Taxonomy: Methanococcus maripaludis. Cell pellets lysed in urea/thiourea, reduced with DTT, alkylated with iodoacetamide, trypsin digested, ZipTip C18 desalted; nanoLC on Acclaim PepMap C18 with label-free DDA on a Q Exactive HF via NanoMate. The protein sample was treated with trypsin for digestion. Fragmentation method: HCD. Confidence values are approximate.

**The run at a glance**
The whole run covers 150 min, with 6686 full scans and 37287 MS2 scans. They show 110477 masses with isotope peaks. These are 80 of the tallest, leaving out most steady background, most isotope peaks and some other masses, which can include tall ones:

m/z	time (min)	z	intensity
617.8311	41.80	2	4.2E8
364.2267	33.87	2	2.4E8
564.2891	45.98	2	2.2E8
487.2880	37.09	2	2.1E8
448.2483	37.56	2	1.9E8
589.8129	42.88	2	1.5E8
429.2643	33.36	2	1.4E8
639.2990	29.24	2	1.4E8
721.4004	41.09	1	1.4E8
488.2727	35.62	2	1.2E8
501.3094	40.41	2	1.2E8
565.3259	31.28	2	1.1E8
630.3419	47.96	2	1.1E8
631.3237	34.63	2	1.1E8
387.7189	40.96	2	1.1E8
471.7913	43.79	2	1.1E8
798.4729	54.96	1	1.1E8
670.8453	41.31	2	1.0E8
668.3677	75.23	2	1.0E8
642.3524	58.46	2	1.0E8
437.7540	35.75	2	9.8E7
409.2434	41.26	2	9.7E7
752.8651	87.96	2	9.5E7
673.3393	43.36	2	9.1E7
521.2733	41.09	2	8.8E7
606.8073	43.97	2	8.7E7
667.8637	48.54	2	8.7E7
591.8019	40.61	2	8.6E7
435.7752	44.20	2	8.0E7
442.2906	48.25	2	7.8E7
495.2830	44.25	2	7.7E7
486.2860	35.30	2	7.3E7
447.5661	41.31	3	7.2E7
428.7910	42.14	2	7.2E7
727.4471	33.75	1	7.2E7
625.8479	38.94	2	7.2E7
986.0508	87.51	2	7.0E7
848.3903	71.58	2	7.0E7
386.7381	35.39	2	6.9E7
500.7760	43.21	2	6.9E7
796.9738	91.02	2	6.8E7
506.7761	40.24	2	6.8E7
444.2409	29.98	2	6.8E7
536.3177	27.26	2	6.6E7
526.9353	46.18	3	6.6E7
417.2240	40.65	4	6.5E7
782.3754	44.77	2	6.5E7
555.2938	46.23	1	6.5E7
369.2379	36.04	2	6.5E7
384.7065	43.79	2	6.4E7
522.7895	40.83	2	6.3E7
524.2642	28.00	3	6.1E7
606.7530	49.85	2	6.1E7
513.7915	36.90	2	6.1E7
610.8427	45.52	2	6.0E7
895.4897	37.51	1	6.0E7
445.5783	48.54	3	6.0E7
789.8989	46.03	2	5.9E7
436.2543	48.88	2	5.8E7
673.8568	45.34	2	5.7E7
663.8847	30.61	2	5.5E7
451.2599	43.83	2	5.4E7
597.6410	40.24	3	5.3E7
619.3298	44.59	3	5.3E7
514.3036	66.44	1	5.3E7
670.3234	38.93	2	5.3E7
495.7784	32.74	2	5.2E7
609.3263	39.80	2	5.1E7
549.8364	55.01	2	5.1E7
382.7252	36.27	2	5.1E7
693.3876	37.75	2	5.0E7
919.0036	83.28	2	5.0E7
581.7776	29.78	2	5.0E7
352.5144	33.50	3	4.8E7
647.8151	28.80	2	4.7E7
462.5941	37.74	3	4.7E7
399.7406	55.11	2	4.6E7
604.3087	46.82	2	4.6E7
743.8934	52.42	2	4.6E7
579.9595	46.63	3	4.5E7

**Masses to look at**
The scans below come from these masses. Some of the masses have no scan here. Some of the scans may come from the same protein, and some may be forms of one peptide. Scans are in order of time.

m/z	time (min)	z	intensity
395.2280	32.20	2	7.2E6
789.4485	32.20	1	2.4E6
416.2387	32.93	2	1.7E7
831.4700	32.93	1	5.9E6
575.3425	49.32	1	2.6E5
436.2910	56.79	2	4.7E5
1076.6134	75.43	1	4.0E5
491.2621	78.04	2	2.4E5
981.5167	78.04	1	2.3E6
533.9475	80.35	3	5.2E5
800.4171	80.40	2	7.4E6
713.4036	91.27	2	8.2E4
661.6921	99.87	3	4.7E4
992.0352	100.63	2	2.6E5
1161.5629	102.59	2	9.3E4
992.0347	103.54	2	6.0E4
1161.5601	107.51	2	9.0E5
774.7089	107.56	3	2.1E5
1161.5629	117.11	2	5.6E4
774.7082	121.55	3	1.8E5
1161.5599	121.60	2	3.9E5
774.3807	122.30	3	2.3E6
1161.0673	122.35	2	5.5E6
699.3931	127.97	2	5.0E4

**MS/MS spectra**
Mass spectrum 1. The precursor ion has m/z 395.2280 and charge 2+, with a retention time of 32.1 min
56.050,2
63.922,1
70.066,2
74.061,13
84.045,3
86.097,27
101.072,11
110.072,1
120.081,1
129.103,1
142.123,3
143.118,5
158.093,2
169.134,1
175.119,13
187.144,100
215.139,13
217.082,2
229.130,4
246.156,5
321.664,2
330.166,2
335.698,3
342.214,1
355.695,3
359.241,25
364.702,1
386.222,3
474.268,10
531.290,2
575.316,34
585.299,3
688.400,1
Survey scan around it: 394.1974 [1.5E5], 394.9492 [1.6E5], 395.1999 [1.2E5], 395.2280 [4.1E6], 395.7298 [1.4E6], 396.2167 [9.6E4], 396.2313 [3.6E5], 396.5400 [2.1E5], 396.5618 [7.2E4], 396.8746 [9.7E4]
Identified fragments: 74.061 -> a1+, 86.097 -> immonium L/I, 158.093 -> y1-NH3+, 175.119 -> y1+, 187.144 -> a2+, 215.139 -> b2+, 217.082 -> int(TD), 229.130 -> y2-NH3+, 246.156 -> y2+, 330.166 -> int(LTD), 335.698 -> y6-H2O++, 342.214 -> y3-NH3+, 359.241 -> y3+, 386.222 -> p-H2O++, 474.268 -> y4+, 575.316 -> y5+, 688.400 -> y6+
Best match: TLTDIAR
Estimated confidence: very high
Source protein: Nucleotide-binding universal stress UspA family protein (H0S71_07935, A0A7J9NLT5)

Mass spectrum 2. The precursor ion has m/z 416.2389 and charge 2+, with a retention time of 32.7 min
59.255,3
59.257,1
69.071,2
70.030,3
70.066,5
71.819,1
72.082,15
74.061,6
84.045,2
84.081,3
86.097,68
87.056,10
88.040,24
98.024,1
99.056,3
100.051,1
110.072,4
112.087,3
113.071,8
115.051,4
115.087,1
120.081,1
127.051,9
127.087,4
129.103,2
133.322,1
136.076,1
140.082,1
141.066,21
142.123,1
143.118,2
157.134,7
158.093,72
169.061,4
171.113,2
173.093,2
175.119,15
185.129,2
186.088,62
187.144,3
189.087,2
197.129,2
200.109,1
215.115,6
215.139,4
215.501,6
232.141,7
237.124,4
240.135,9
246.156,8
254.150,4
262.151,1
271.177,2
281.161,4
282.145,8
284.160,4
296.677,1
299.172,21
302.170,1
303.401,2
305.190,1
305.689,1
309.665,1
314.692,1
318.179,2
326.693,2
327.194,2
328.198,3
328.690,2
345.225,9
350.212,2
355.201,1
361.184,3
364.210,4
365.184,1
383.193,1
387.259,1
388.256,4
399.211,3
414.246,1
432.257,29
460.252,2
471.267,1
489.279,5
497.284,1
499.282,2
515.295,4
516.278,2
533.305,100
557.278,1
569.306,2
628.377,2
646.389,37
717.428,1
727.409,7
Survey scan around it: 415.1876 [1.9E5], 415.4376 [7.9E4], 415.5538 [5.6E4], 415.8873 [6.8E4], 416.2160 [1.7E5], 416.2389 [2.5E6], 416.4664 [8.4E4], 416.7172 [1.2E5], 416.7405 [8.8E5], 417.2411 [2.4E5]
Identified fragments: 74.061 -> immonium T, 86.097 -> immonium L/I, 87.056 -> a1+, 112.087 -> immonium R-NH3, 143.118 -> int(IG-CO), 157.134 -> int(AI-CO), 158.093 -> a2+, 169.061 -> b2-NH3+, 171.113 -> int(IG), 175.119 -> y1+, 185.129 -> int(AI), 186.088 -> b2+, 187.144 -> int(IT-CO), 189.087 -> int(TS), 197.129 -> int(IT-H2O), 215.115 -> y2-NH3+, 215.139 -> int(IT), 232.141 -> y2+, 271.177 -> a3+, 281.161 -> b3-H2O+, 282.145 -> b3-NH3+, 284.160 -> int(ITS-H2O), 299.172 -> b3+, 302.170 -> int(ITS), 314.692 -> y6-H2O++, 328.198 -> y3-NH3+, 345.225 -> y3+, 350.212 -> y7-H2O++, 383.193 -> b4-NH3+, 414.246 -> y4-H2O+, 432.257 -> y4+, 515.295 -> y5-H2O+, 516.278 -> y5-NH3+, 533.305 -> y5+, 628.377 -> y6-H2O+, 646.389 -> y6+, 717.428 -> y7+
Best match: NAITSIGR
Estimated confidence: very high
Source protein: 5-amino-6-(D-ribitylamino)uracil--L-tyrosine 4-hydroxyphenyl transferase 2 (cofH2, Q6M160)

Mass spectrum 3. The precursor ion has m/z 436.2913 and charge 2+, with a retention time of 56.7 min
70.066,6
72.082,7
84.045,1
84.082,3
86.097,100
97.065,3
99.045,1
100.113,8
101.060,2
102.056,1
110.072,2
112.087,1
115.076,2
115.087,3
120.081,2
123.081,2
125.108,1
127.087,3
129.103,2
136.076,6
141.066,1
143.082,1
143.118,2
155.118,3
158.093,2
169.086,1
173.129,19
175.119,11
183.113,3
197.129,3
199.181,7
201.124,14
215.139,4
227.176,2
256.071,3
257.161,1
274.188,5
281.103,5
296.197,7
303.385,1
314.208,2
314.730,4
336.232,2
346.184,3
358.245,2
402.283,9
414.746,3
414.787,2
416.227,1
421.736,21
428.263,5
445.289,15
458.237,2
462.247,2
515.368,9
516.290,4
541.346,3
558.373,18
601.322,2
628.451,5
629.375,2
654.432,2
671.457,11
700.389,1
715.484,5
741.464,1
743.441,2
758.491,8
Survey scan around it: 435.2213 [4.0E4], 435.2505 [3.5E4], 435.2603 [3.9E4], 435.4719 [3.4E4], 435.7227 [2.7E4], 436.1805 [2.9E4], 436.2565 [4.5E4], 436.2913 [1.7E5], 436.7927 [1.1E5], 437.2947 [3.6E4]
Identified fragments: 72.082 -> immonium V, 86.097 -> immonium L/I, 112.087 -> immonium R-NH3, 158.093 -> y1-NH3+, 173.129 -> a2+, 175.119 -> y1+, 183.113 -> b2-H2O+, 199.181 -> int(LI-CO), 201.124 -> b2+, 227.176 -> int(LI), 257.161 -> y2-NH3+, 274.188 -> y2+, 296.197 -> b3-H2O+, 314.208 -> b3+, 336.232 -> y5++, 428.263 -> y3-NH3+, 445.289 -> y3+, 541.346 -> y4-NH3+, 558.373 -> y4+, 654.432 -> y5-NH3+, 671.457 -> y5+, 741.464 -> y6-NH3+, 758.491 -> y6+
Best match: LSLIK[Carbamyl]VR
Estimated confidence: high
Source protein: Small ribosomal subunit protein uS5 (rps5, Q6LXD3)

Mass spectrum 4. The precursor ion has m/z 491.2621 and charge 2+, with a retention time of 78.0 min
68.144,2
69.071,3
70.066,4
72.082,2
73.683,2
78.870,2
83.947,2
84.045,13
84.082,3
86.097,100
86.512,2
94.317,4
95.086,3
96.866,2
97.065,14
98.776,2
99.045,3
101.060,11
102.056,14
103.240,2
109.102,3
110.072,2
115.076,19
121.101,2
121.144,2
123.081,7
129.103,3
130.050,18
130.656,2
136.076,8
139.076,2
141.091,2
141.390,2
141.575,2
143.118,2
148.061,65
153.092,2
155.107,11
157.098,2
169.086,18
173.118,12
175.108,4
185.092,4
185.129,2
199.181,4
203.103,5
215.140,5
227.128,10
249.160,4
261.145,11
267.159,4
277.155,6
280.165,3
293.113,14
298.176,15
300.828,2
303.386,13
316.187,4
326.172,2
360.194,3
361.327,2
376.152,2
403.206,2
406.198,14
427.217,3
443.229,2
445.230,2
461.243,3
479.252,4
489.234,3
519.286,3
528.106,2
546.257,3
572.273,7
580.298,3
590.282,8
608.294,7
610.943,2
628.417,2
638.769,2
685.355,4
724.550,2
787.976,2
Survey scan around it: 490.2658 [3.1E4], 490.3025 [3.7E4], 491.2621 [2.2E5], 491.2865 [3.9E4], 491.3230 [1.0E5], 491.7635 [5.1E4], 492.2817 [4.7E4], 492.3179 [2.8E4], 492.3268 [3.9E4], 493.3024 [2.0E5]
Identified fragments: 84.045 -> immonium E-H2O, 86.097 -> immonium L/I, 102.056 -> immonium E, 130.050 -> y1-H2O+, 136.076 -> immonium Y, 148.061 -> y1+, 175.108 -> a2+, 185.092 -> b2-H2O+, 203.103 -> b2+, 215.140 -> int(TL), 249.160 -> int(LY-CO), 261.145 -> y2+, 277.155 -> int(LY), 293.113 -> int(YE), 298.176 -> b3-H2O+, 316.187 -> b3+, 406.198 -> int(LYE), 461.243 -> b4-H2O+, 479.252 -> b4+, 519.286 -> int(LYEI), 580.298 -> a5+, 590.282 -> b5-H2O+, 608.294 -> b5+
Best match: TTLYEIIE
Estimated confidence: very high
Source protein: 5-amino-6-(D-ribitylamino)uracil--L-tyrosine 4-hydroxyphenyl transferase 2 (cofH2, Q6M160)

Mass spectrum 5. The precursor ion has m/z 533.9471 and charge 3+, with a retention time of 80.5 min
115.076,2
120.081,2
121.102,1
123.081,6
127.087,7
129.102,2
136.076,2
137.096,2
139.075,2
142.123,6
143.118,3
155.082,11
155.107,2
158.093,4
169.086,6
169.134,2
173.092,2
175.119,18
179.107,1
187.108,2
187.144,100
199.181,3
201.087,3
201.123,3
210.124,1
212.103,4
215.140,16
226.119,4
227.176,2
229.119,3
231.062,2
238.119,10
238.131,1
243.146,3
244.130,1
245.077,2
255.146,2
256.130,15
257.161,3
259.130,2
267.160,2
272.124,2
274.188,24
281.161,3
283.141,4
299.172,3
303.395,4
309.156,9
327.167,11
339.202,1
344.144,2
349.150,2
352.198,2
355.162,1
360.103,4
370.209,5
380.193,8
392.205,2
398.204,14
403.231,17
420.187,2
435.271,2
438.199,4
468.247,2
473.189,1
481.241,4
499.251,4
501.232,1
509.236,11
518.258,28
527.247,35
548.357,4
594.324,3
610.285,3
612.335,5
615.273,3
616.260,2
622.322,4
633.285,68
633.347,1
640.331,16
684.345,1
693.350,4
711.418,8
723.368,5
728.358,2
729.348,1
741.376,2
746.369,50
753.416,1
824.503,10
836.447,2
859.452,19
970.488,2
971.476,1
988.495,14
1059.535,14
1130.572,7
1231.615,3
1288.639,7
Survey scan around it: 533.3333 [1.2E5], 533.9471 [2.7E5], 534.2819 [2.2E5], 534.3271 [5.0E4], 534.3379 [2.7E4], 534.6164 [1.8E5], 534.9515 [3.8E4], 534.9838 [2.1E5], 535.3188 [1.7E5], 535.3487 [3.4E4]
Identified fragments: 127.087 -> int(PG-CO), 155.082 -> int(PG), 158.093 -> y1-NH3+, 173.092 -> int(TA), 175.119 -> y1+, 187.144 -> a2+, 199.181 -> int(IL-CO), 201.087 -> int(AE), 201.123 -> int(LD-CO), 215.140 -> b2+, 226.119 -> int(TAA-H2O), 227.176 -> int(IL), 229.119 -> int(LD), 231.062 -> int(DD), 238.119 -> int(PGT-H2O), 244.130 -> int(TAA), 245.077 -> int(DE), 256.130 -> int(PGT), 257.161 -> y2-NH3+, 272.124 -> int(AAE), 274.188 -> y2+, 327.167 -> int(PGTA), 344.144 -> int(LDD), 360.103 -> int(DDE), 398.204 -> int(PGTAA), 403.231 -> y3+, 473.189 -> int(LDDE), 501.232 -> y4-NH3+, 518.258 -> y4+, 527.247 -> int(PGTAAE), 594.324 -> b7-H2O+, 612.335 -> b7+, 615.273 -> y5-H2O+, 616.260 -> y5-NH3+, 633.285 -> y5+, 684.345 -> y13-H2O++, 693.350 -> y13++, 723.368 -> b8-H2O+, 728.358 -> y6-H2O+, 729.348 -> y6-NH3+, 741.376 -> b8+, 746.369 -> y6+, 836.447 -> b9-H2O+, 859.452 -> y7+, 970.488 -> y8-H2O+, 971.476 -> y8-NH3+, 988.495 -> y8+, 1059.535 -> y9+, 1130.572 -> y10+, 1231.615 -> y11+, 1288.639 -> y12+
Best match: TIPGTAAEILDDEVR
Estimated confidence: very high
Source protein: 5-amino-6-(D-ribitylamino)uracil--L-tyrosine 4-hydroxyphenyl transferase 2 (cofH2, Q6M160)

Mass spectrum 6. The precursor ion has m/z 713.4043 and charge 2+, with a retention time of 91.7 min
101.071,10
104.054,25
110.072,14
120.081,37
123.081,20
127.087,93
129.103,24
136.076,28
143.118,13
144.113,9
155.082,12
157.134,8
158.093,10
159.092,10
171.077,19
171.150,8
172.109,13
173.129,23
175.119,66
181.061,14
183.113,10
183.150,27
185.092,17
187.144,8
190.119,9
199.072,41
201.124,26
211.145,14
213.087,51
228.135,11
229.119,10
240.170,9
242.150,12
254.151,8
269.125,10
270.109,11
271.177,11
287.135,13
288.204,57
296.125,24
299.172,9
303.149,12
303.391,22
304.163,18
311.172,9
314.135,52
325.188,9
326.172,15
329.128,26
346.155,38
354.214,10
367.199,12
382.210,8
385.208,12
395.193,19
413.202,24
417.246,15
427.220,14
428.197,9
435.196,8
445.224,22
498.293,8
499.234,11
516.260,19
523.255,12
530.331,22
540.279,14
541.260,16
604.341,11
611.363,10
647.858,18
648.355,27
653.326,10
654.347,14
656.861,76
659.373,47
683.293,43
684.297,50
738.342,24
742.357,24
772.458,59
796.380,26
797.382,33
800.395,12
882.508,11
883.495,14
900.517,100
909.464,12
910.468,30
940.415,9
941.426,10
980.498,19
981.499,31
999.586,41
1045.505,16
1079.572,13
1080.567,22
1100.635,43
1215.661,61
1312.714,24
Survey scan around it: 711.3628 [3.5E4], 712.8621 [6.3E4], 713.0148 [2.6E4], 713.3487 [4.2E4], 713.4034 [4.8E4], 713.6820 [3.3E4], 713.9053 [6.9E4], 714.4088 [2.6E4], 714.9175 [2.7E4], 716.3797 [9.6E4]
Identified fragments: 101.071 -> immonium Q, 158.093 -> y1-NH3+, 175.119 -> y1+, 183.150 -> a2+, 211.145 -> b2+, 271.177 -> y2-NH3+, 288.204 -> y2+, 296.125 -> int(PDT-H2O), 314.135 -> int(PDT), 326.172 -> b3+, 413.202 -> int(PDTV), 417.246 -> y3+, 427.220 -> b4+, 530.331 -> y4+, 541.260 -> int(PDTVQ), 647.858 -> y11-H2O++, 648.355 -> y11-H2O++ iso1, 654.347 -> b6+, 656.861 -> y11++, 659.373 -> y5+, 772.458 -> y6+, 882.508 -> y7-H2O+, 883.495 -> y7-NH3+, 900.517 -> y7+, 999.586 -> y8+, 1100.635 -> y9+, 1215.661 -> y10+, 1312.714 -> y11+
Best match: IPDTVQIEIELR
Estimated confidence: very high
Source protein: Small ribosomal subunit protein uS10 (rps10, Q6LXI0)

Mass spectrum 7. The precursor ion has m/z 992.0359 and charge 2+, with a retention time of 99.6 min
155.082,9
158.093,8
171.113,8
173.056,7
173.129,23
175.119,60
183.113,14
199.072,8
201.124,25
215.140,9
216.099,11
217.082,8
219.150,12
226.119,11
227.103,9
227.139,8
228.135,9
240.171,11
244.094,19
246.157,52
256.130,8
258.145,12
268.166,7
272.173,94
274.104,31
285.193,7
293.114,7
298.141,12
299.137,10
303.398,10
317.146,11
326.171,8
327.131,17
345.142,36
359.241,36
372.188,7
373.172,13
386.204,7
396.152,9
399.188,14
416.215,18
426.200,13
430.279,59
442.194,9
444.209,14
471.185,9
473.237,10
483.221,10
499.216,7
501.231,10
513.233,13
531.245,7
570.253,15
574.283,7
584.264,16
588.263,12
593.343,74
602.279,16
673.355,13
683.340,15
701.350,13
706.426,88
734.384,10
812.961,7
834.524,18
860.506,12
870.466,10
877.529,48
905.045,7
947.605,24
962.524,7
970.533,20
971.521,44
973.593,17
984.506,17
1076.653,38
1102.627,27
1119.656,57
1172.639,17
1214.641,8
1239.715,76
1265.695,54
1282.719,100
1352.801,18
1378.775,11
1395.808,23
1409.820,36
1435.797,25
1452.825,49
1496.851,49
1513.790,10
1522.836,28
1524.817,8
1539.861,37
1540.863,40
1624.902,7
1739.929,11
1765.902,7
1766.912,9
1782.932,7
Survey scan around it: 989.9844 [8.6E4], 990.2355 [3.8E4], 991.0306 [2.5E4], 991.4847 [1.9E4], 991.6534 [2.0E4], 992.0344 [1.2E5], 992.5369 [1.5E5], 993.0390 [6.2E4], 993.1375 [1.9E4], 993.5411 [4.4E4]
Identified fragments: 158.093 -> y1-NH3+, 171.113 -> int(GL), 173.056 -> int(DG), 173.129 -> a2+, 175.119 -> y1+, 183.113 -> b2-H2O+, 199.072 -> int(TD-H2O), 201.124 -> b2+, 216.099 -> int(GAS), 217.082 -> int(TD), 244.094 -> int(DGA), 246.157 -> y2+, 258.145 -> int(SGL), 274.104 -> int(TDG), 285.193 -> int(LK[Carbamyl]), 293.114 -> int(YE), 298.141 -> b3-H2O+, 345.142 -> int(TDGA), 359.241 -> y3+, 373.172 -> b4+, 416.215 -> a5+, 426.200 -> b5-H2O+, 430.279 -> y4+, 444.209 -> b5+, 513.233 -> b6-H2O+, 531.245 -> b6+, 570.253 -> b7-H2O+, 588.263 -> b7+, 593.343 -> y5+, 673.355 -> a8+, 683.340 -> b8-H2O+, 701.350 -> b8+, 706.426 -> y6+, 860.506 -> y7-NH3+, 877.529 -> y7+, 973.593 -> y8-NH3+, 1102.627 -> y9-NH3+, 1119.656 -> y9+, 1265.695 -> y10-NH3+, 1282.719 -> y10+, 1378.775 -> y11-NH3+, 1395.808 -> y11+, 1435.797 -> y12-NH3+, 1452.825 -> y12+, 1522.836 -> y13-NH3+, 1539.861 -> y13+, 1540.863 -> y13+ iso1, 1765.902 -> y16-NH3+, 1766.912 -> y16-NH3+ iso1, 1782.932 -> y16+
Best match: VTDGASGLYELK[Carbamyl]LYAIAR
Estimated confidence: high
Source protein: 5-amino-6-(D-ribitylamino)uracil--L-tyrosine 4-hydroxyphenyl transferase 2 (cofH2, Q6M160)

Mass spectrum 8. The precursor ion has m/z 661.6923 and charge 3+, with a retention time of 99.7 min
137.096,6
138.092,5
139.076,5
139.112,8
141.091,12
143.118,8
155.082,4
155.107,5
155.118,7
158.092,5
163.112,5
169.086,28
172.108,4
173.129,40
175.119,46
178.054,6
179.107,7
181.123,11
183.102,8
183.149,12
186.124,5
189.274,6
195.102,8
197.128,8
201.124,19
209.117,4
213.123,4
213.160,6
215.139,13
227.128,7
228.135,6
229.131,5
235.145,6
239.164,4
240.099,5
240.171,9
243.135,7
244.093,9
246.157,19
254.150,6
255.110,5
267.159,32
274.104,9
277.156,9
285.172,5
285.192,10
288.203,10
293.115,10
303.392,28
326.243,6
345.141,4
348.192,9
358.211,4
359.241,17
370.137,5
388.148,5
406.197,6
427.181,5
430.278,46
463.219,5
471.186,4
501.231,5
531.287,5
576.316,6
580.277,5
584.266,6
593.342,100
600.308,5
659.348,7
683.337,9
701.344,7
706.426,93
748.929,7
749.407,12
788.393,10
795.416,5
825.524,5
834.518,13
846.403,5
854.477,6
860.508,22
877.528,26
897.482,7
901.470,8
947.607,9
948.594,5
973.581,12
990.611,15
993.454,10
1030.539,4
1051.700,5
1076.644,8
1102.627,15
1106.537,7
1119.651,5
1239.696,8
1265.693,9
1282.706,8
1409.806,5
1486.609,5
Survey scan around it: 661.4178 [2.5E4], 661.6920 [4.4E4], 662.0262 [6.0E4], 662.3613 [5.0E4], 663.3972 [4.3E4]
The same neutral mass as scan 7, at another charge and at about the same time. Recurring here: that scan's y2+, y3+, y4+, y5+, y6+, y7+, y9+ and y10+.
Identified fragments: 158.092 -> y1-NH3+, 173.129 -> a2+, 175.119 -> y1+, 201.124 -> b2+, 215.139 -> int(EL-CO), 229.131 -> y2-NH3+, 243.135 -> int(EL), 244.093 -> int(DGA), 246.157 -> y2+, 274.104 -> int(TDG), 277.156 -> int(LY), 285.192 -> int(LK[Carbamyl]), 293.115 -> int(YE), 345.141 -> int(TDGA), 348.192 -> int(LYA), 359.241 -> y3+, 406.197 -> int(LYE), 430.278 -> y4+, 463.219 -> int(GLYE), 576.316 -> y5-NH3+, 593.342 -> y5+, 683.337 -> b8-H2O+, 701.344 -> b8+, 706.426 -> y6+, 846.403 -> b9-H2O+, 860.508 -> y7-NH3+, 877.528 -> y7+, 973.581 -> y8-NH3+, 990.611 -> y8+, 993.454 -> b10+, 1102.627 -> y9-NH3+, 1106.537 -> b11+, 1119.651 -> y9+, 1265.693 -> y10-NH3+, 1282.706 -> y10+
Best match: VTDGASGLYELK[Carbamyl]LYAIAR
Estimated confidence: high
Source protein: 5-amino-6-(D-ribitylamino)uracil--L-tyrosine 4-hydroxyphenyl transferase 2 (cofH2, Q6M160)

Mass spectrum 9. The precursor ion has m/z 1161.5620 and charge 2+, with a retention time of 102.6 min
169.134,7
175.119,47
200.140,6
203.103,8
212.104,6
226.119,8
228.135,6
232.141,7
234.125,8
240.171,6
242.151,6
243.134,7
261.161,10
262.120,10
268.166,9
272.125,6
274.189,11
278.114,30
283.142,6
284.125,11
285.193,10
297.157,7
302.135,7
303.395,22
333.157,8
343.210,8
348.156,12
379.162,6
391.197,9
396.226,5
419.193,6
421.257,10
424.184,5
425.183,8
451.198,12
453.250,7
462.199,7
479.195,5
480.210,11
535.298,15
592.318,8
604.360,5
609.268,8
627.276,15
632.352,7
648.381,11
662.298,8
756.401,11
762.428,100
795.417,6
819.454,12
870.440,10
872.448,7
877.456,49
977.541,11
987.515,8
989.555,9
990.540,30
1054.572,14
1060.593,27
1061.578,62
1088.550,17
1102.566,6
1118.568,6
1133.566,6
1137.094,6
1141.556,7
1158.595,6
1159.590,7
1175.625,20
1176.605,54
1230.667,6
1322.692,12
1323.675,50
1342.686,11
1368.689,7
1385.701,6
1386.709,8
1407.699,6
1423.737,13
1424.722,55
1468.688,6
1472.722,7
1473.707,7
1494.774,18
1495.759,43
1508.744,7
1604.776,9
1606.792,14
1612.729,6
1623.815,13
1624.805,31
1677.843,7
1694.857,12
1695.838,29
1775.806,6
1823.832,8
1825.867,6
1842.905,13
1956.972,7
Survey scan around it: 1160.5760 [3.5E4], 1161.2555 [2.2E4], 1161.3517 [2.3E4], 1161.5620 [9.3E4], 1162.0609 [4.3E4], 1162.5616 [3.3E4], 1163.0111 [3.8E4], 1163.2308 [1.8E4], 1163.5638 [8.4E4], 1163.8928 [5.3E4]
Identified fragments: 175.119 -> y1+, 200.140 -> int(NL-CO), 203.103 -> b2+, 228.135 -> int(NL), 234.125 -> int(NF-CO), 262.120 -> int(NF), 272.125 -> int(AEA), 274.189 -> y2+, 278.114 -> int(YN), 284.125 -> int(EAT-H2O), 302.135 -> int(EAT), 333.157 -> int(NFA), 348.156 -> b3-H2O+, 379.162 -> int(TYN), 419.193 -> int(FAEA), 421.257 -> y3+, 425.183 -> int(YNF), 462.199 -> b4-H2O+, 480.210 -> b4+, 535.298 -> y4+, 609.268 -> b5-H2O+, 627.276 -> b5+, 648.381 -> y5+, 762.428 -> y6+, 877.456 -> y7+, 990.540 -> y8+, 1061.578 -> y9+, 1158.595 -> y10-H2O+, 1159.590 -> y10-H2O+ iso1, 1176.605 -> y10+, 1323.675 -> y11+, 1407.699 -> y12-NH3+, 1424.722 -> y12+, 1495.759 -> y13+, 1606.792 -> y14-H2O+, 1624.805 -> y14+, 1695.838 -> y15+, 1825.867 -> y16-NH3+, 1842.905 -> y16+
Best match: TTYNFAEATFDALN[Deamidated]NLNFVR
Estimated confidence: very high
Source protein: Small ribosomal subunit protein uS5 (rps5, Q6LXD3)

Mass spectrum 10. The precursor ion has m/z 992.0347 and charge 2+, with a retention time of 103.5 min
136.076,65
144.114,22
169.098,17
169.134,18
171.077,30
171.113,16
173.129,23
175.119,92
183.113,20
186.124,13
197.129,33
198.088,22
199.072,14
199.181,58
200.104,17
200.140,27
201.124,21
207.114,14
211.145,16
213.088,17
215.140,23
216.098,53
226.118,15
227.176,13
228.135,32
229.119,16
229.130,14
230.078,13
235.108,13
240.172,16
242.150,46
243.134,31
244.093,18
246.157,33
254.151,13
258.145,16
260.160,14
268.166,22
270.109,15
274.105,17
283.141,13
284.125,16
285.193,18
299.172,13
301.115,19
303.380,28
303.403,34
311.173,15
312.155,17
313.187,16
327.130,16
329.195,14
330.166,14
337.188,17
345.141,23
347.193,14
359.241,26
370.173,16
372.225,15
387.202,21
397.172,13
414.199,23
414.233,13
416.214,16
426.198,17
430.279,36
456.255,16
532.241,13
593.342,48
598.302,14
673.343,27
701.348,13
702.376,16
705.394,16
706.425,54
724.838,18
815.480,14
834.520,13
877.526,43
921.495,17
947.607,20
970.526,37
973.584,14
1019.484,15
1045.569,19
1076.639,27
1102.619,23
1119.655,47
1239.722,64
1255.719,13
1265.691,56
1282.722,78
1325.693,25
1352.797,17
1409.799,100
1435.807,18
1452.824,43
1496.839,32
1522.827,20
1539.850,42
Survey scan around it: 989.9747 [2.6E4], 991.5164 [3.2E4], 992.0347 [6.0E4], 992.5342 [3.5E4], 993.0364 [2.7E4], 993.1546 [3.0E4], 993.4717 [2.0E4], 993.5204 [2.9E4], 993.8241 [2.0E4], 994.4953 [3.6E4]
The same neutral mass as scan 8, in a different charge state, but 4 min later. Recurring here: scan 8's y2+, y3+, y4+, y5+, y6+, y7+, y9+ and y10+.
Identified fragments: 136.076 -> immonium Y, 173.129 -> a2+, 175.119 -> y1+, 183.113 -> b2-H2O+, 198.088 -> int(GAS-H2O), 201.124 -> b2+, 216.098 -> int(GAS), 229.130 -> y2-NH3+, 244.093 -> int(DGA), 246.157 -> y2+, 258.145 -> int(SGL), 274.105 -> int(TDG), 345.141 -> int(TDGA), 359.241 -> y3+, 414.233 -> int(ELK[Carbamyl]), 426.198 -> b5-H2O+, 430.279 -> y4+, 593.342 -> y5+, 701.348 -> b8+, 706.425 -> y6+, 877.526 -> y7+, 973.584 -> y8-NH3+, 1102.619 -> y9-NH3+, 1119.655 -> y9+, 1265.691 -> y10-NH3+, 1282.722 -> y10+, 1435.807 -> y12-NH3+, 1452.824 -> y12+, 1522.827 -> y13-NH3+, 1539.850 -> y13+
Best match: VTDGASGLYELK[Carbamyl]LYAIAR
Estimated confidence: high
Source protein: 5-amino-6-(D-ribitylamino)uracil--L-tyrosine 4-hydroxyphenyl transferase 2 (cofH2, Q6M160)

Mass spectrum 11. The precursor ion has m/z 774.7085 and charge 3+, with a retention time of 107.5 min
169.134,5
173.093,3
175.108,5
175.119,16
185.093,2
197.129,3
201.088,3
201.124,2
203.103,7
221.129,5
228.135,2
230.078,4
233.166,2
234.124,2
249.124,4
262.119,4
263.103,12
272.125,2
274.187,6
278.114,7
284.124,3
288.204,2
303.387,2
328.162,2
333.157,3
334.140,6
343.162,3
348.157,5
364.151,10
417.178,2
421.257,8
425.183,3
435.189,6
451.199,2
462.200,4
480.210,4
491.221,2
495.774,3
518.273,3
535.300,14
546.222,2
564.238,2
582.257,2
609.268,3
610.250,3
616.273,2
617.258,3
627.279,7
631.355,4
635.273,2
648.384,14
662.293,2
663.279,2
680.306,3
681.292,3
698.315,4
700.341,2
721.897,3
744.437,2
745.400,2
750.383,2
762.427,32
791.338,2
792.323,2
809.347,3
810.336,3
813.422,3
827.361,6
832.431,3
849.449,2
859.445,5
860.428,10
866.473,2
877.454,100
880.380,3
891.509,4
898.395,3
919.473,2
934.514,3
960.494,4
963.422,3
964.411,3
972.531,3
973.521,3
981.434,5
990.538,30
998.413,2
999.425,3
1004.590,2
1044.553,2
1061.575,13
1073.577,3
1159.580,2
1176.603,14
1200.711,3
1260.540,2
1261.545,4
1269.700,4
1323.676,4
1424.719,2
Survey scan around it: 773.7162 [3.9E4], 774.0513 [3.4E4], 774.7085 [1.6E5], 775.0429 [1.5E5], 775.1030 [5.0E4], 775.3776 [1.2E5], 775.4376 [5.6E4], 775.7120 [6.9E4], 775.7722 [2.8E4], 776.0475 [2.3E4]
The same neutral mass as scan 9, in a different charge state, but 5 min later. Recurring here: that scan's y5+, y6+, y7+, y8+, y9+, y10+, y11+ and y12+.
Identified fragments: 173.093 -> int(AT), 175.108 -> a2+, 175.119 -> y1+, 185.093 -> b2-H2O+, 201.088 -> int(AE), 203.103 -> b2+, 221.129 -> int(TF-CO), 228.135 -> int(NL), 230.078 -> int(N[Deamidated]N), 234.124 -> int(NF-CO), 249.124 -> int(TF), 262.119 -> int(NF), 263.103 -> int(FD), 272.125 -> int(AEA), 274.187 -> y2+, 278.114 -> int(YN), 333.157 -> int(NFA), 334.140 -> int(FDA), 343.162 -> int(LN[Deamidated]N), 348.157 -> b3-H2O+, 364.151 -> int(TFD), 421.257 -> y3+, 425.183 -> int(YNF), 435.189 -> int(ATFD), 462.200 -> b4-H2O+, 480.210 -> b4+, 495.774 -> y8++, 518.273 -> y4-NH3+, 535.300 -> y4+, 609.268 -> b5-H2O+, 610.250 -> b5-NH3+, 627.279 -> b5+, 631.355 -> y5-NH3+, 648.384 -> y5+, 680.306 -> b6-H2O+, 681.292 -> b6-NH3+, 698.315 -> b6+, 745.400 -> y6-NH3+, 762.427 -> y6+, 809.347 -> b7-H2O+, 810.336 -> b7-NH3+, 827.361 -> b7+, 860.428 -> y7-NH3+, 877.454 -> y7+, 880.380 -> b8-H2O+, 898.395 -> b8+, 973.521 -> y8-NH3+, 981.434 -> b9-H2O+, 990.538 -> y8+, 1044.553 -> y9-NH3+, 1061.575 -> y9+, 1159.580 -> y10-NH3+, 1176.603 -> y10+, 1261.545 -> b11+, 1323.676 -> y11+, 1424.719 -> y12+
Best match: TTYNFAEATFDALN[Deamidated]NLNFVR
Estimated confidence: very high
Source protein: Small ribosomal subunit protein uS5 (rps5, Q6LXD3)

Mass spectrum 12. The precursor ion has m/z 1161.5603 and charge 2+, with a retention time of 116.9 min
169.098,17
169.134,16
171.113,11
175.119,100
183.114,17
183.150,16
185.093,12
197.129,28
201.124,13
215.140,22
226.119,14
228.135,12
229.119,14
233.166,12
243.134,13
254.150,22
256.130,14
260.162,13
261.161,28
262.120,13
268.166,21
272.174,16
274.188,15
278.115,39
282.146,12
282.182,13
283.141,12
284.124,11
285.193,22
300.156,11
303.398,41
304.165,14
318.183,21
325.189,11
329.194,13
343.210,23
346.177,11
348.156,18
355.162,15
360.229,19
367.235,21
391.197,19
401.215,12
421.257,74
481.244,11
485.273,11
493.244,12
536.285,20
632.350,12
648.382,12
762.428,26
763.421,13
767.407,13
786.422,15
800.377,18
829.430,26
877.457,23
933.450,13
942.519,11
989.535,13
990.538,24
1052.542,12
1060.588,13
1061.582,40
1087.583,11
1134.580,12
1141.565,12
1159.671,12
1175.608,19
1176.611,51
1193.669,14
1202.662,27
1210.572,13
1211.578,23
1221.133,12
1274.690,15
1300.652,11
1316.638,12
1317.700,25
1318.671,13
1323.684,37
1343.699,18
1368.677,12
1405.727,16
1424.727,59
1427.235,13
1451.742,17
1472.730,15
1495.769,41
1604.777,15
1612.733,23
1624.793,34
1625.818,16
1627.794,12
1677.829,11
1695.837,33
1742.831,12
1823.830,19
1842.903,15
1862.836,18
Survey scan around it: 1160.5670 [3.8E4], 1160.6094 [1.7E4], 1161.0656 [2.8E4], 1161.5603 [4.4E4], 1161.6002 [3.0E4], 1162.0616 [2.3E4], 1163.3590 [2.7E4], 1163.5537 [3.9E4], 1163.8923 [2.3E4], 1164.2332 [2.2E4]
The same neutral mass as scan 11, at another charge, but 9 min later. A modification may sit on another residue here, which would move the fragments between the two sites. Shared peaks include that scan's y2+, y3+, y7+, y8+, y9+, y10+, y11+ and y12+.
Identified fragments: 175.119 -> y1+, 185.093 -> b2-H2O+, 274.188 -> y2+, 300.156 -> int(DAL), 348.156 -> b3-H2O+, 421.257 -> y3+, 536.285 -> y4+, 632.350 -> y5-NH3+, 763.421 -> y6+, 877.457 -> y7+, 990.538 -> y8+, 1061.582 -> y9+, 1176.611 -> y10+, 1323.684 -> y11+, 1424.727 -> y12+, 1495.769 -> y13+, 1624.793 -> y14+, 1677.829 -> y15-H2O+, 1695.837 -> y15+, 1842.903 -> y16+
Best match: TTYNFAEATFDALNNLN[Deamidated]FVR
Estimated confidence: low
Also possible: TTYNFAEATFDALN[Deamidated]NLNFVR - very low; TTYNFAEATFDALNN[Deamidated]LNFVR - very low
These differ only in where the modification sits.
Source protein: Small ribosomal subunit protein uS5 (rps5, Q6LXD3)

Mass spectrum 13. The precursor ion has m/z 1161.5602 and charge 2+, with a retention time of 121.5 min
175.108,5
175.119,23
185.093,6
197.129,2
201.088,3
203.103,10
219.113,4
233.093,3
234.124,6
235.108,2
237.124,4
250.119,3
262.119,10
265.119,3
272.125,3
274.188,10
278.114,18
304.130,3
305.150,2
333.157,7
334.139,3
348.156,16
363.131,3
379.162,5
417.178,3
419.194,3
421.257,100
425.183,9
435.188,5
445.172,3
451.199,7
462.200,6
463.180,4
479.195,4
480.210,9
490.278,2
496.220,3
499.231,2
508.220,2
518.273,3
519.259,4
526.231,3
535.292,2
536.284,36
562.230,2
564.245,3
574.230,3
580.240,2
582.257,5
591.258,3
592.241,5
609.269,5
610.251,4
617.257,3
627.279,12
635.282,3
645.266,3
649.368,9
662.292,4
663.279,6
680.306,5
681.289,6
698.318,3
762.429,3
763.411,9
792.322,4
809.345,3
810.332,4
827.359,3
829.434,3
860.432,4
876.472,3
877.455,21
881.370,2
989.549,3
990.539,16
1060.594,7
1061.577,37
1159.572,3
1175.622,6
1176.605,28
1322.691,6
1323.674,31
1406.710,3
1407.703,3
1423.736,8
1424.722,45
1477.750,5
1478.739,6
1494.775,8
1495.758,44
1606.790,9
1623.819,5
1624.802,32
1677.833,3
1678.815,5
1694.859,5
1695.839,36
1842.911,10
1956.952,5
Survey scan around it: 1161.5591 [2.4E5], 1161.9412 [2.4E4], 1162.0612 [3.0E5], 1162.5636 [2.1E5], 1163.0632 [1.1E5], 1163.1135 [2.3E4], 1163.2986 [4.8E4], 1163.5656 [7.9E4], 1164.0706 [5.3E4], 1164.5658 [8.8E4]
Same neutral mass as scan 11, in a different charge state, but 14 min later. A modification may sit on another residue here, which would move the fragments between the two sites. Shared peaks include that scan's y2+, y3+, y7+, y8+, y9+, y10+, y11+ and y12+.
Identified fragments: 175.108 -> a2+, 175.119 -> y1+, 185.093 -> b2-H2O+, 201.088 -> int(AE), 203.103 -> b2+, 219.113 -> int(FA), 234.124 -> int(NF-CO), 237.124 -> int(TY-CO), 250.119 -> int(YN-CO), 262.119 -> int(NF), 265.119 -> int(TY), 272.125 -> int(AEA), 274.188 -> y2+, 278.114 -> int(YN), 333.157 -> int(NFA), 334.139 -> int(FDA), 348.156 -> b3-H2O+, 379.162 -> int(TYN), 419.194 -> int(FAEA), 421.257 -> y3+, 425.183 -> int(YNF), 435.188 -> int(ATFD), 462.200 -> b4-H2O+, 463.180 -> b4-NH3+, 480.210 -> b4+, 496.220 -> int(YNFA), 518.273 -> y4-H2O+, 519.259 -> y4-NH3+, 526.231 -> int(TYNF), 536.284 -> y4+, 609.269 -> b5-H2O+, 610.251 -> b5-NH3+, 627.279 -> b5+, 649.368 -> y5+, 680.306 -> b6-H2O+, 681.289 -> b6-NH3+, 698.318 -> b6+, 763.411 -> y6+, 809.345 -> b7-H2O+, 810.332 -> b7-NH3+, 827.359 -> b7+, 860.432 -> y7-NH3+, 877.455 -> y7+, 881.370 -> b8-NH3+, 990.539 -> y8+, 1061.577 -> y9+, 1159.572 -> y10-NH3+, 1176.605 -> y10+, 1323.674 -> y11+, 1406.710 -> y12-H2O+, 1407.703 -> y12-NH3+, 1424.722 -> y12+, 1477.750 -> y13-H2O+, 1478.739 -> y13-NH3+, 1495.758 -> y13+, 1606.790 -> y14-H2O+, 1624.802 -> y14+, 1677.833 -> y15-H2O+, 1678.815 -> y15-NH3+, 1695.839 -> y15+, 1842.911 -> y16+, 1956.952 -> y17+
Best match: TTYNFAEATFDALNNLN[Deamidated]FVR
Estimated confidence: very high
Source protein: Small ribosomal subunit protein uS5 (rps5, Q6LXD3)

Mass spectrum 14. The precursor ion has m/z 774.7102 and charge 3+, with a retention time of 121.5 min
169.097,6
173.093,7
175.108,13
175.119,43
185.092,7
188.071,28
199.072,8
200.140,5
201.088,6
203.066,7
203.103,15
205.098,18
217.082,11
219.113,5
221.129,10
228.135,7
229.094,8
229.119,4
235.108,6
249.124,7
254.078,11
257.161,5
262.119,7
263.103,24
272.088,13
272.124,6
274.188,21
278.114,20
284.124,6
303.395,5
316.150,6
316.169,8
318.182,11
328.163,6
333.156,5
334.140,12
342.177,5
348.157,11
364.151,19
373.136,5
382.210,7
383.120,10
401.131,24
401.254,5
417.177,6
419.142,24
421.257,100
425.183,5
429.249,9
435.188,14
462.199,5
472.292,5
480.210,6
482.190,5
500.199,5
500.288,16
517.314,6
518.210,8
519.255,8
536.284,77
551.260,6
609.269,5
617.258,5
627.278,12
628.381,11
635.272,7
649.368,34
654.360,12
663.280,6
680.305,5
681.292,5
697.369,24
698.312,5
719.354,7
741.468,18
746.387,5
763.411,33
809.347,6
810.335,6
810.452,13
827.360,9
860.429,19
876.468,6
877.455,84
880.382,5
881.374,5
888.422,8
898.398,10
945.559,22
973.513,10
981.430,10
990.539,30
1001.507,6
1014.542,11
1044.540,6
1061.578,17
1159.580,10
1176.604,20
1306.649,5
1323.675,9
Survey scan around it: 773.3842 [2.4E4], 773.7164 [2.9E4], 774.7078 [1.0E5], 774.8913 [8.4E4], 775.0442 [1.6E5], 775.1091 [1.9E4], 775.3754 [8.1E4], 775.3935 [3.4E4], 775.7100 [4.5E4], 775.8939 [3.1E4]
Same neutral mass as scan 9, at another charge, but 19 min later. A modification may sit on another residue here, which would move the fragments between the two sites. The peaks in common include that scan's y1+, y2+, y3+, y7+, y8+, y9+, y10+ and y11+.
Identified fragments: 173.093 -> int(AT), 175.108 -> a2+, 175.119 -> y1+, 185.092 -> b2-H2O+, 200.140 -> int(LN-CO), 201.088 -> int(AE), 203.103 -> b2+, 219.113 -> int(FA), 221.129 -> int(TF-CO), 228.135 -> int(LN), 229.094 -> int(NN), 229.119 -> int(LN[Deamidated]), 235.108 -> int(FD-CO), 249.124 -> int(TF), 257.161 -> y2-NH3+, 262.119 -> int(NF), 263.103 -> int(FD), 272.124 -> int(AEA), 274.188 -> y2+, 278.114 -> int(YN), 333.156 -> int(NFA), 334.140 -> int(FDA), 342.177 -> int(LNN), 348.157 -> b3-H2O+, 364.151 -> int(TFD), 382.210 -> y6++, 421.257 -> y3+, 425.183 -> int(YNF), 435.188 -> int(ATFD), 462.199 -> b4-H2O+, 480.210 -> b4+, 519.255 -> y4-NH3+, 536.284 -> y4+, 609.269 -> b5-H2O+, 627.278 -> b5+, 649.368 -> y5+, 680.305 -> b6-H2O+, 681.292 -> b6-NH3+, 698.312 -> b6+, 746.387 -> y6-NH3+, 763.411 -> y6+, 809.347 -> b7-H2O+, 810.335 -> b7-NH3+, 827.360 -> b7+, 860.429 -> y7-NH3+, 877.455 -> y7+, 880.382 -> b8-H2O+, 881.374 -> b8-NH3+, 898.398 -> b8+, 973.513 -> y8-NH3+, 981.430 -> b9-H2O+, 990.539 -> y8+, 1044.540 -> y9-NH3+, 1061.578 -> y9+, 1159.580 -> y10-NH3+, 1176.604 -> y10+, 1306.649 -> y11-NH3+, 1323.675 -> y11+
Best match: TTYNFAEATFDALNNLN[Deamidated]FVR
Estimated confidence: very high
Source protein: Small ribosomal subunit protein uS5 (rps5, Q6LXD3)

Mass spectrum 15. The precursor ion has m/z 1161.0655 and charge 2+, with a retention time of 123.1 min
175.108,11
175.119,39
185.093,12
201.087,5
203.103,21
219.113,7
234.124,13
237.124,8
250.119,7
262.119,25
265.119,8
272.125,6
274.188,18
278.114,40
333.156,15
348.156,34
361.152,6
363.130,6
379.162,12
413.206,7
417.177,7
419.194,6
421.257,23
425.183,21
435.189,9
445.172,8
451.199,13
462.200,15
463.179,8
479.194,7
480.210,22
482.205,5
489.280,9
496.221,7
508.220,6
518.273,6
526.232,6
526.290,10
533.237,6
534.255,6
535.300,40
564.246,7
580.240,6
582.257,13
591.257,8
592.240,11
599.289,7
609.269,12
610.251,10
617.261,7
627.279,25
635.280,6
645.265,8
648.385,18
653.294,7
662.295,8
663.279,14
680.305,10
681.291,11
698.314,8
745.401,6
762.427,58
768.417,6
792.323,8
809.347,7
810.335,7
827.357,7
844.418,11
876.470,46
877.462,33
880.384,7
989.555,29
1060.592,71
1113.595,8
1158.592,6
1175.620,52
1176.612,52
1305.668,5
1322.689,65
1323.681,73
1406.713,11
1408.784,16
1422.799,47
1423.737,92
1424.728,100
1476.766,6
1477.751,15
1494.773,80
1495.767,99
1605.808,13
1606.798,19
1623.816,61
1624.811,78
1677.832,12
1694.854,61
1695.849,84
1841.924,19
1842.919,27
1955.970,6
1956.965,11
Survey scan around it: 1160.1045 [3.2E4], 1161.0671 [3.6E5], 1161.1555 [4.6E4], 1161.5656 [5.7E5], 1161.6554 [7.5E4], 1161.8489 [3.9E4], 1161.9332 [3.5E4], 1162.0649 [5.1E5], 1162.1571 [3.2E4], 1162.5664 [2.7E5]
Compared with scan 11, the neutral mass is about 0.99 Da lighter. Shared peaks include that scan's b6+, b7+, y1+, y2+, y3+, y4+, y5+ and y6+. Shifted by that mass: scan 11's y7+ to 876.470, y8+ to 989.555, y9+ to 1060.592, y10+ to 1175.620, y11+ to 1322.689.
Identified fragments: 175.108 -> a2+, 175.119 -> y1+, 185.093 -> b2-H2O+, 201.087 -> int(AE), 203.103 -> b2+, 219.113 -> int(FA), 234.124 -> int(NF-CO), 237.124 -> int(TY-CO), 250.119 -> int(YN-CO), 262.119 -> int(NF), 265.119 -> int(TY), 272.125 -> int(AEA), 274.188 -> y2+, 278.114 -> int(YN), 333.156 -> int(NFA), 348.156 -> b3-H2O+, 361.152 -> int(TYN-H2O), 379.162 -> int(TYN), 419.194 -> int(FAEA), 421.257 -> y3+, 425.183 -> int(YNF), 435.189 -> int(ATFD), 462.200 -> b4-H2O+, 463.179 -> b4-NH3+, 480.210 -> b4+, 496.221 -> int(YNFA), 518.273 -> y4-NH3+, 526.232 -> int(TYNF), 535.300 -> y4+, 609.269 -> b5-H2O+, 610.251 -> b5-NH3+, 627.279 -> b5+, 648.385 -> y5+, 680.305 -> b6-H2O+, 681.291 -> b6-NH3+, 698.314 -> b6+, 745.401 -> y6-NH3+, 762.427 -> y6+, 809.347 -> b7-H2O+, 810.335 -> b7-NH3+, 827.357 -> b7+, 876.470 -> y7+, 880.384 -> b8-H2O+, 989.555 -> y8+, 1060.592 -> y9+, 1158.592 -> y10-NH3+, 1175.620 -> y10+, 1305.668 -> y11-NH3+, 1322.689 -> y11+, 1323.681 -> y11+ iso1, 1406.713 -> y12-NH3+, 1423.737 -> y12+, 1476.766 -> y13-H2O+, 1477.751 -> y13-NH3+, 1494.773 -> y13+, 1495.767 -> y13+ iso1, 1605.808 -> y14-H2O+, 1606.798 -> y14-NH3+, 1623.816 -> y14+, 1624.811 -> y14+ iso1, 1677.832 -> y15-NH3+, 1694.854 -> y15+, 1695.849 -> y15+ iso1, 1841.924 -> y16+, 1842.919 -> y16+ iso1, 1955.970 -> y17+, 1956.965 -> y17+ iso1
Best match: TTYNFAEATFDALNNLNFVR
Estimated confidence: very high
Source protein: Small ribosomal subunit protein uS5 (rps5, Q6LXD3)

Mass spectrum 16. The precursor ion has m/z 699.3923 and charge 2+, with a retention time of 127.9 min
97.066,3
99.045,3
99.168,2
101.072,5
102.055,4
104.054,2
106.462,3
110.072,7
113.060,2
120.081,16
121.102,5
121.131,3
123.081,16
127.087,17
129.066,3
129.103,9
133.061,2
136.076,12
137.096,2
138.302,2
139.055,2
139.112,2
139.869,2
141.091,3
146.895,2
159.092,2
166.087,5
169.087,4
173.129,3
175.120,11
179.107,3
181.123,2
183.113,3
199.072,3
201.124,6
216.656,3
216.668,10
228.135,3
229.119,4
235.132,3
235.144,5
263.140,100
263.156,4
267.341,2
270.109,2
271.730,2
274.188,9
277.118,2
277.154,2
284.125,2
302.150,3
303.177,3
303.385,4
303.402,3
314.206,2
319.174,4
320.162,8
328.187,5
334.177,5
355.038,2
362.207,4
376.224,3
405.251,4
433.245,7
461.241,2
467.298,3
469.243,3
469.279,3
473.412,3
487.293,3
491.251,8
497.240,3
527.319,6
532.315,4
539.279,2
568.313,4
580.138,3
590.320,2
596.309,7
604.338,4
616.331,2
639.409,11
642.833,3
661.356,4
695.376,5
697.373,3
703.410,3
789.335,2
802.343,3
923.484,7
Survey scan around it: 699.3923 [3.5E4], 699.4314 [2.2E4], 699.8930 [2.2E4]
Identified fragments: 120.081 -> immonium F, 136.076 -> immonium Y, 166.087 -> y1+, 235.144 -> a2+, 263.140 -> b2+, 302.150 -> b3-H2O+, 320.162 -> b3+, 328.187 -> int(VID), 334.177 -> int(YGI), 362.207 -> y3+, 376.224 -> int(IYV), 405.251 -> a4+, 433.245 -> b4+, 491.251 -> int(YVID), 497.240 -> int(YGIY), 568.313 -> a5+, 590.320 -> y5+, 596.309 -> b5+, 695.376 -> b6+, 703.410 -> y6+, 923.484 -> b8+
Best match: VYGIYVIDIVPF
Estimated confidence: very high
Source protein: Nucleotide-binding universal stress UspA family protein (H0S71_07935, A0A7J9NLT5)

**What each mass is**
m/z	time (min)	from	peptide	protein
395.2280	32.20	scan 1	TLTDIAR	Nucleotide-binding universal stress UspA family protein (A0A7J9NLT5)
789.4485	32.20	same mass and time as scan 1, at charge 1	TLTDIAR	Nucleotide-binding universal stress UspA family protein (A0A7J9NLT5)
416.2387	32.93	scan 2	NAITSIGR	cofH2
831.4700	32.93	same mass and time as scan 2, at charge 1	NAITSIGR	cofH2
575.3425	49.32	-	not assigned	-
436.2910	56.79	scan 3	LSLIK[Carbamyl]VR	rps5
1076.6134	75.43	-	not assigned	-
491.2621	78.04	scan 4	TTLYEIIE	cofH2
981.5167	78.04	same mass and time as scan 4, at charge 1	TTLYEIIE	cofH2
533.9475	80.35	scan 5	TIPGTAAEILDDEVR	cofH2
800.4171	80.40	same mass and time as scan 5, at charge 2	TIPGTAAEILDDEVR	cofH2
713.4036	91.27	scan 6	IPDTVQIEIELR	rps10
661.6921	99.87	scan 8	VTDGASGLYELK[Carbamyl]LYAIAR	cofH2
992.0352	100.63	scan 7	VTDGASGLYELK[Carbamyl]LYAIAR	cofH2
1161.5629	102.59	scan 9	TTYNFAEATFDALN[Deamidated]NLNFVR	rps5
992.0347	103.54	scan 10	VTDGASGLYELK[Carbamyl]LYAIAR	cofH2
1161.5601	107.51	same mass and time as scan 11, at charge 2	TTYNFAEATFDALN[Deamidated]NLNFVR	rps5
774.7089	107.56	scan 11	TTYNFAEATFDALN[Deamidated]NLNFVR	rps5
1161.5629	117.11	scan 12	TTYNFAEATFDALNNLN[Deamidated]FVR (site uncertain)	rps5
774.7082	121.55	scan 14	TTYNFAEATFDALNNLN[Deamidated]FVR	rps5
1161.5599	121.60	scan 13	TTYNFAEATFDALNNLN[Deamidated]FVR	rps5
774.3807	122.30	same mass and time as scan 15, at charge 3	TTYNFAEATFDALNNLNFVR	rps5
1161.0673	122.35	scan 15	TTYNFAEATFDALNNLNFVR	rps5
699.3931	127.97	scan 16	VYGIYVIDIVPF	Nucleotide-binding universal stress UspA family protein (A0A7J9NLT5)

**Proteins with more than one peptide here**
- Scans 1 and 16: 2 peptides of Nucleotide-binding universal stress UspA family protein (H0S71_07935, A0A7J9NLT5). These scans cover residues 34-45 and 71-77 of its 145 residues.
- Scans 2, 4, 5, 7, 8 and 10: 4 peptides of 5-amino-6-(D-ribitylamino)uracil--L-tyrosine 4-hydroxyphenyl transferase 2 (cofH2, Q6M160). These scans cover residues 167-181, 261-278, 338-345 and 351-358 of its 358 residues.
- Scans 3, 9, 11, 12, 13, 14 and 15: 2 peptides of Small ribosomal subunit protein uS5 (rps5, Q6LXD3). These scans cover residues 115-121 and 189-208 of its 225 residues.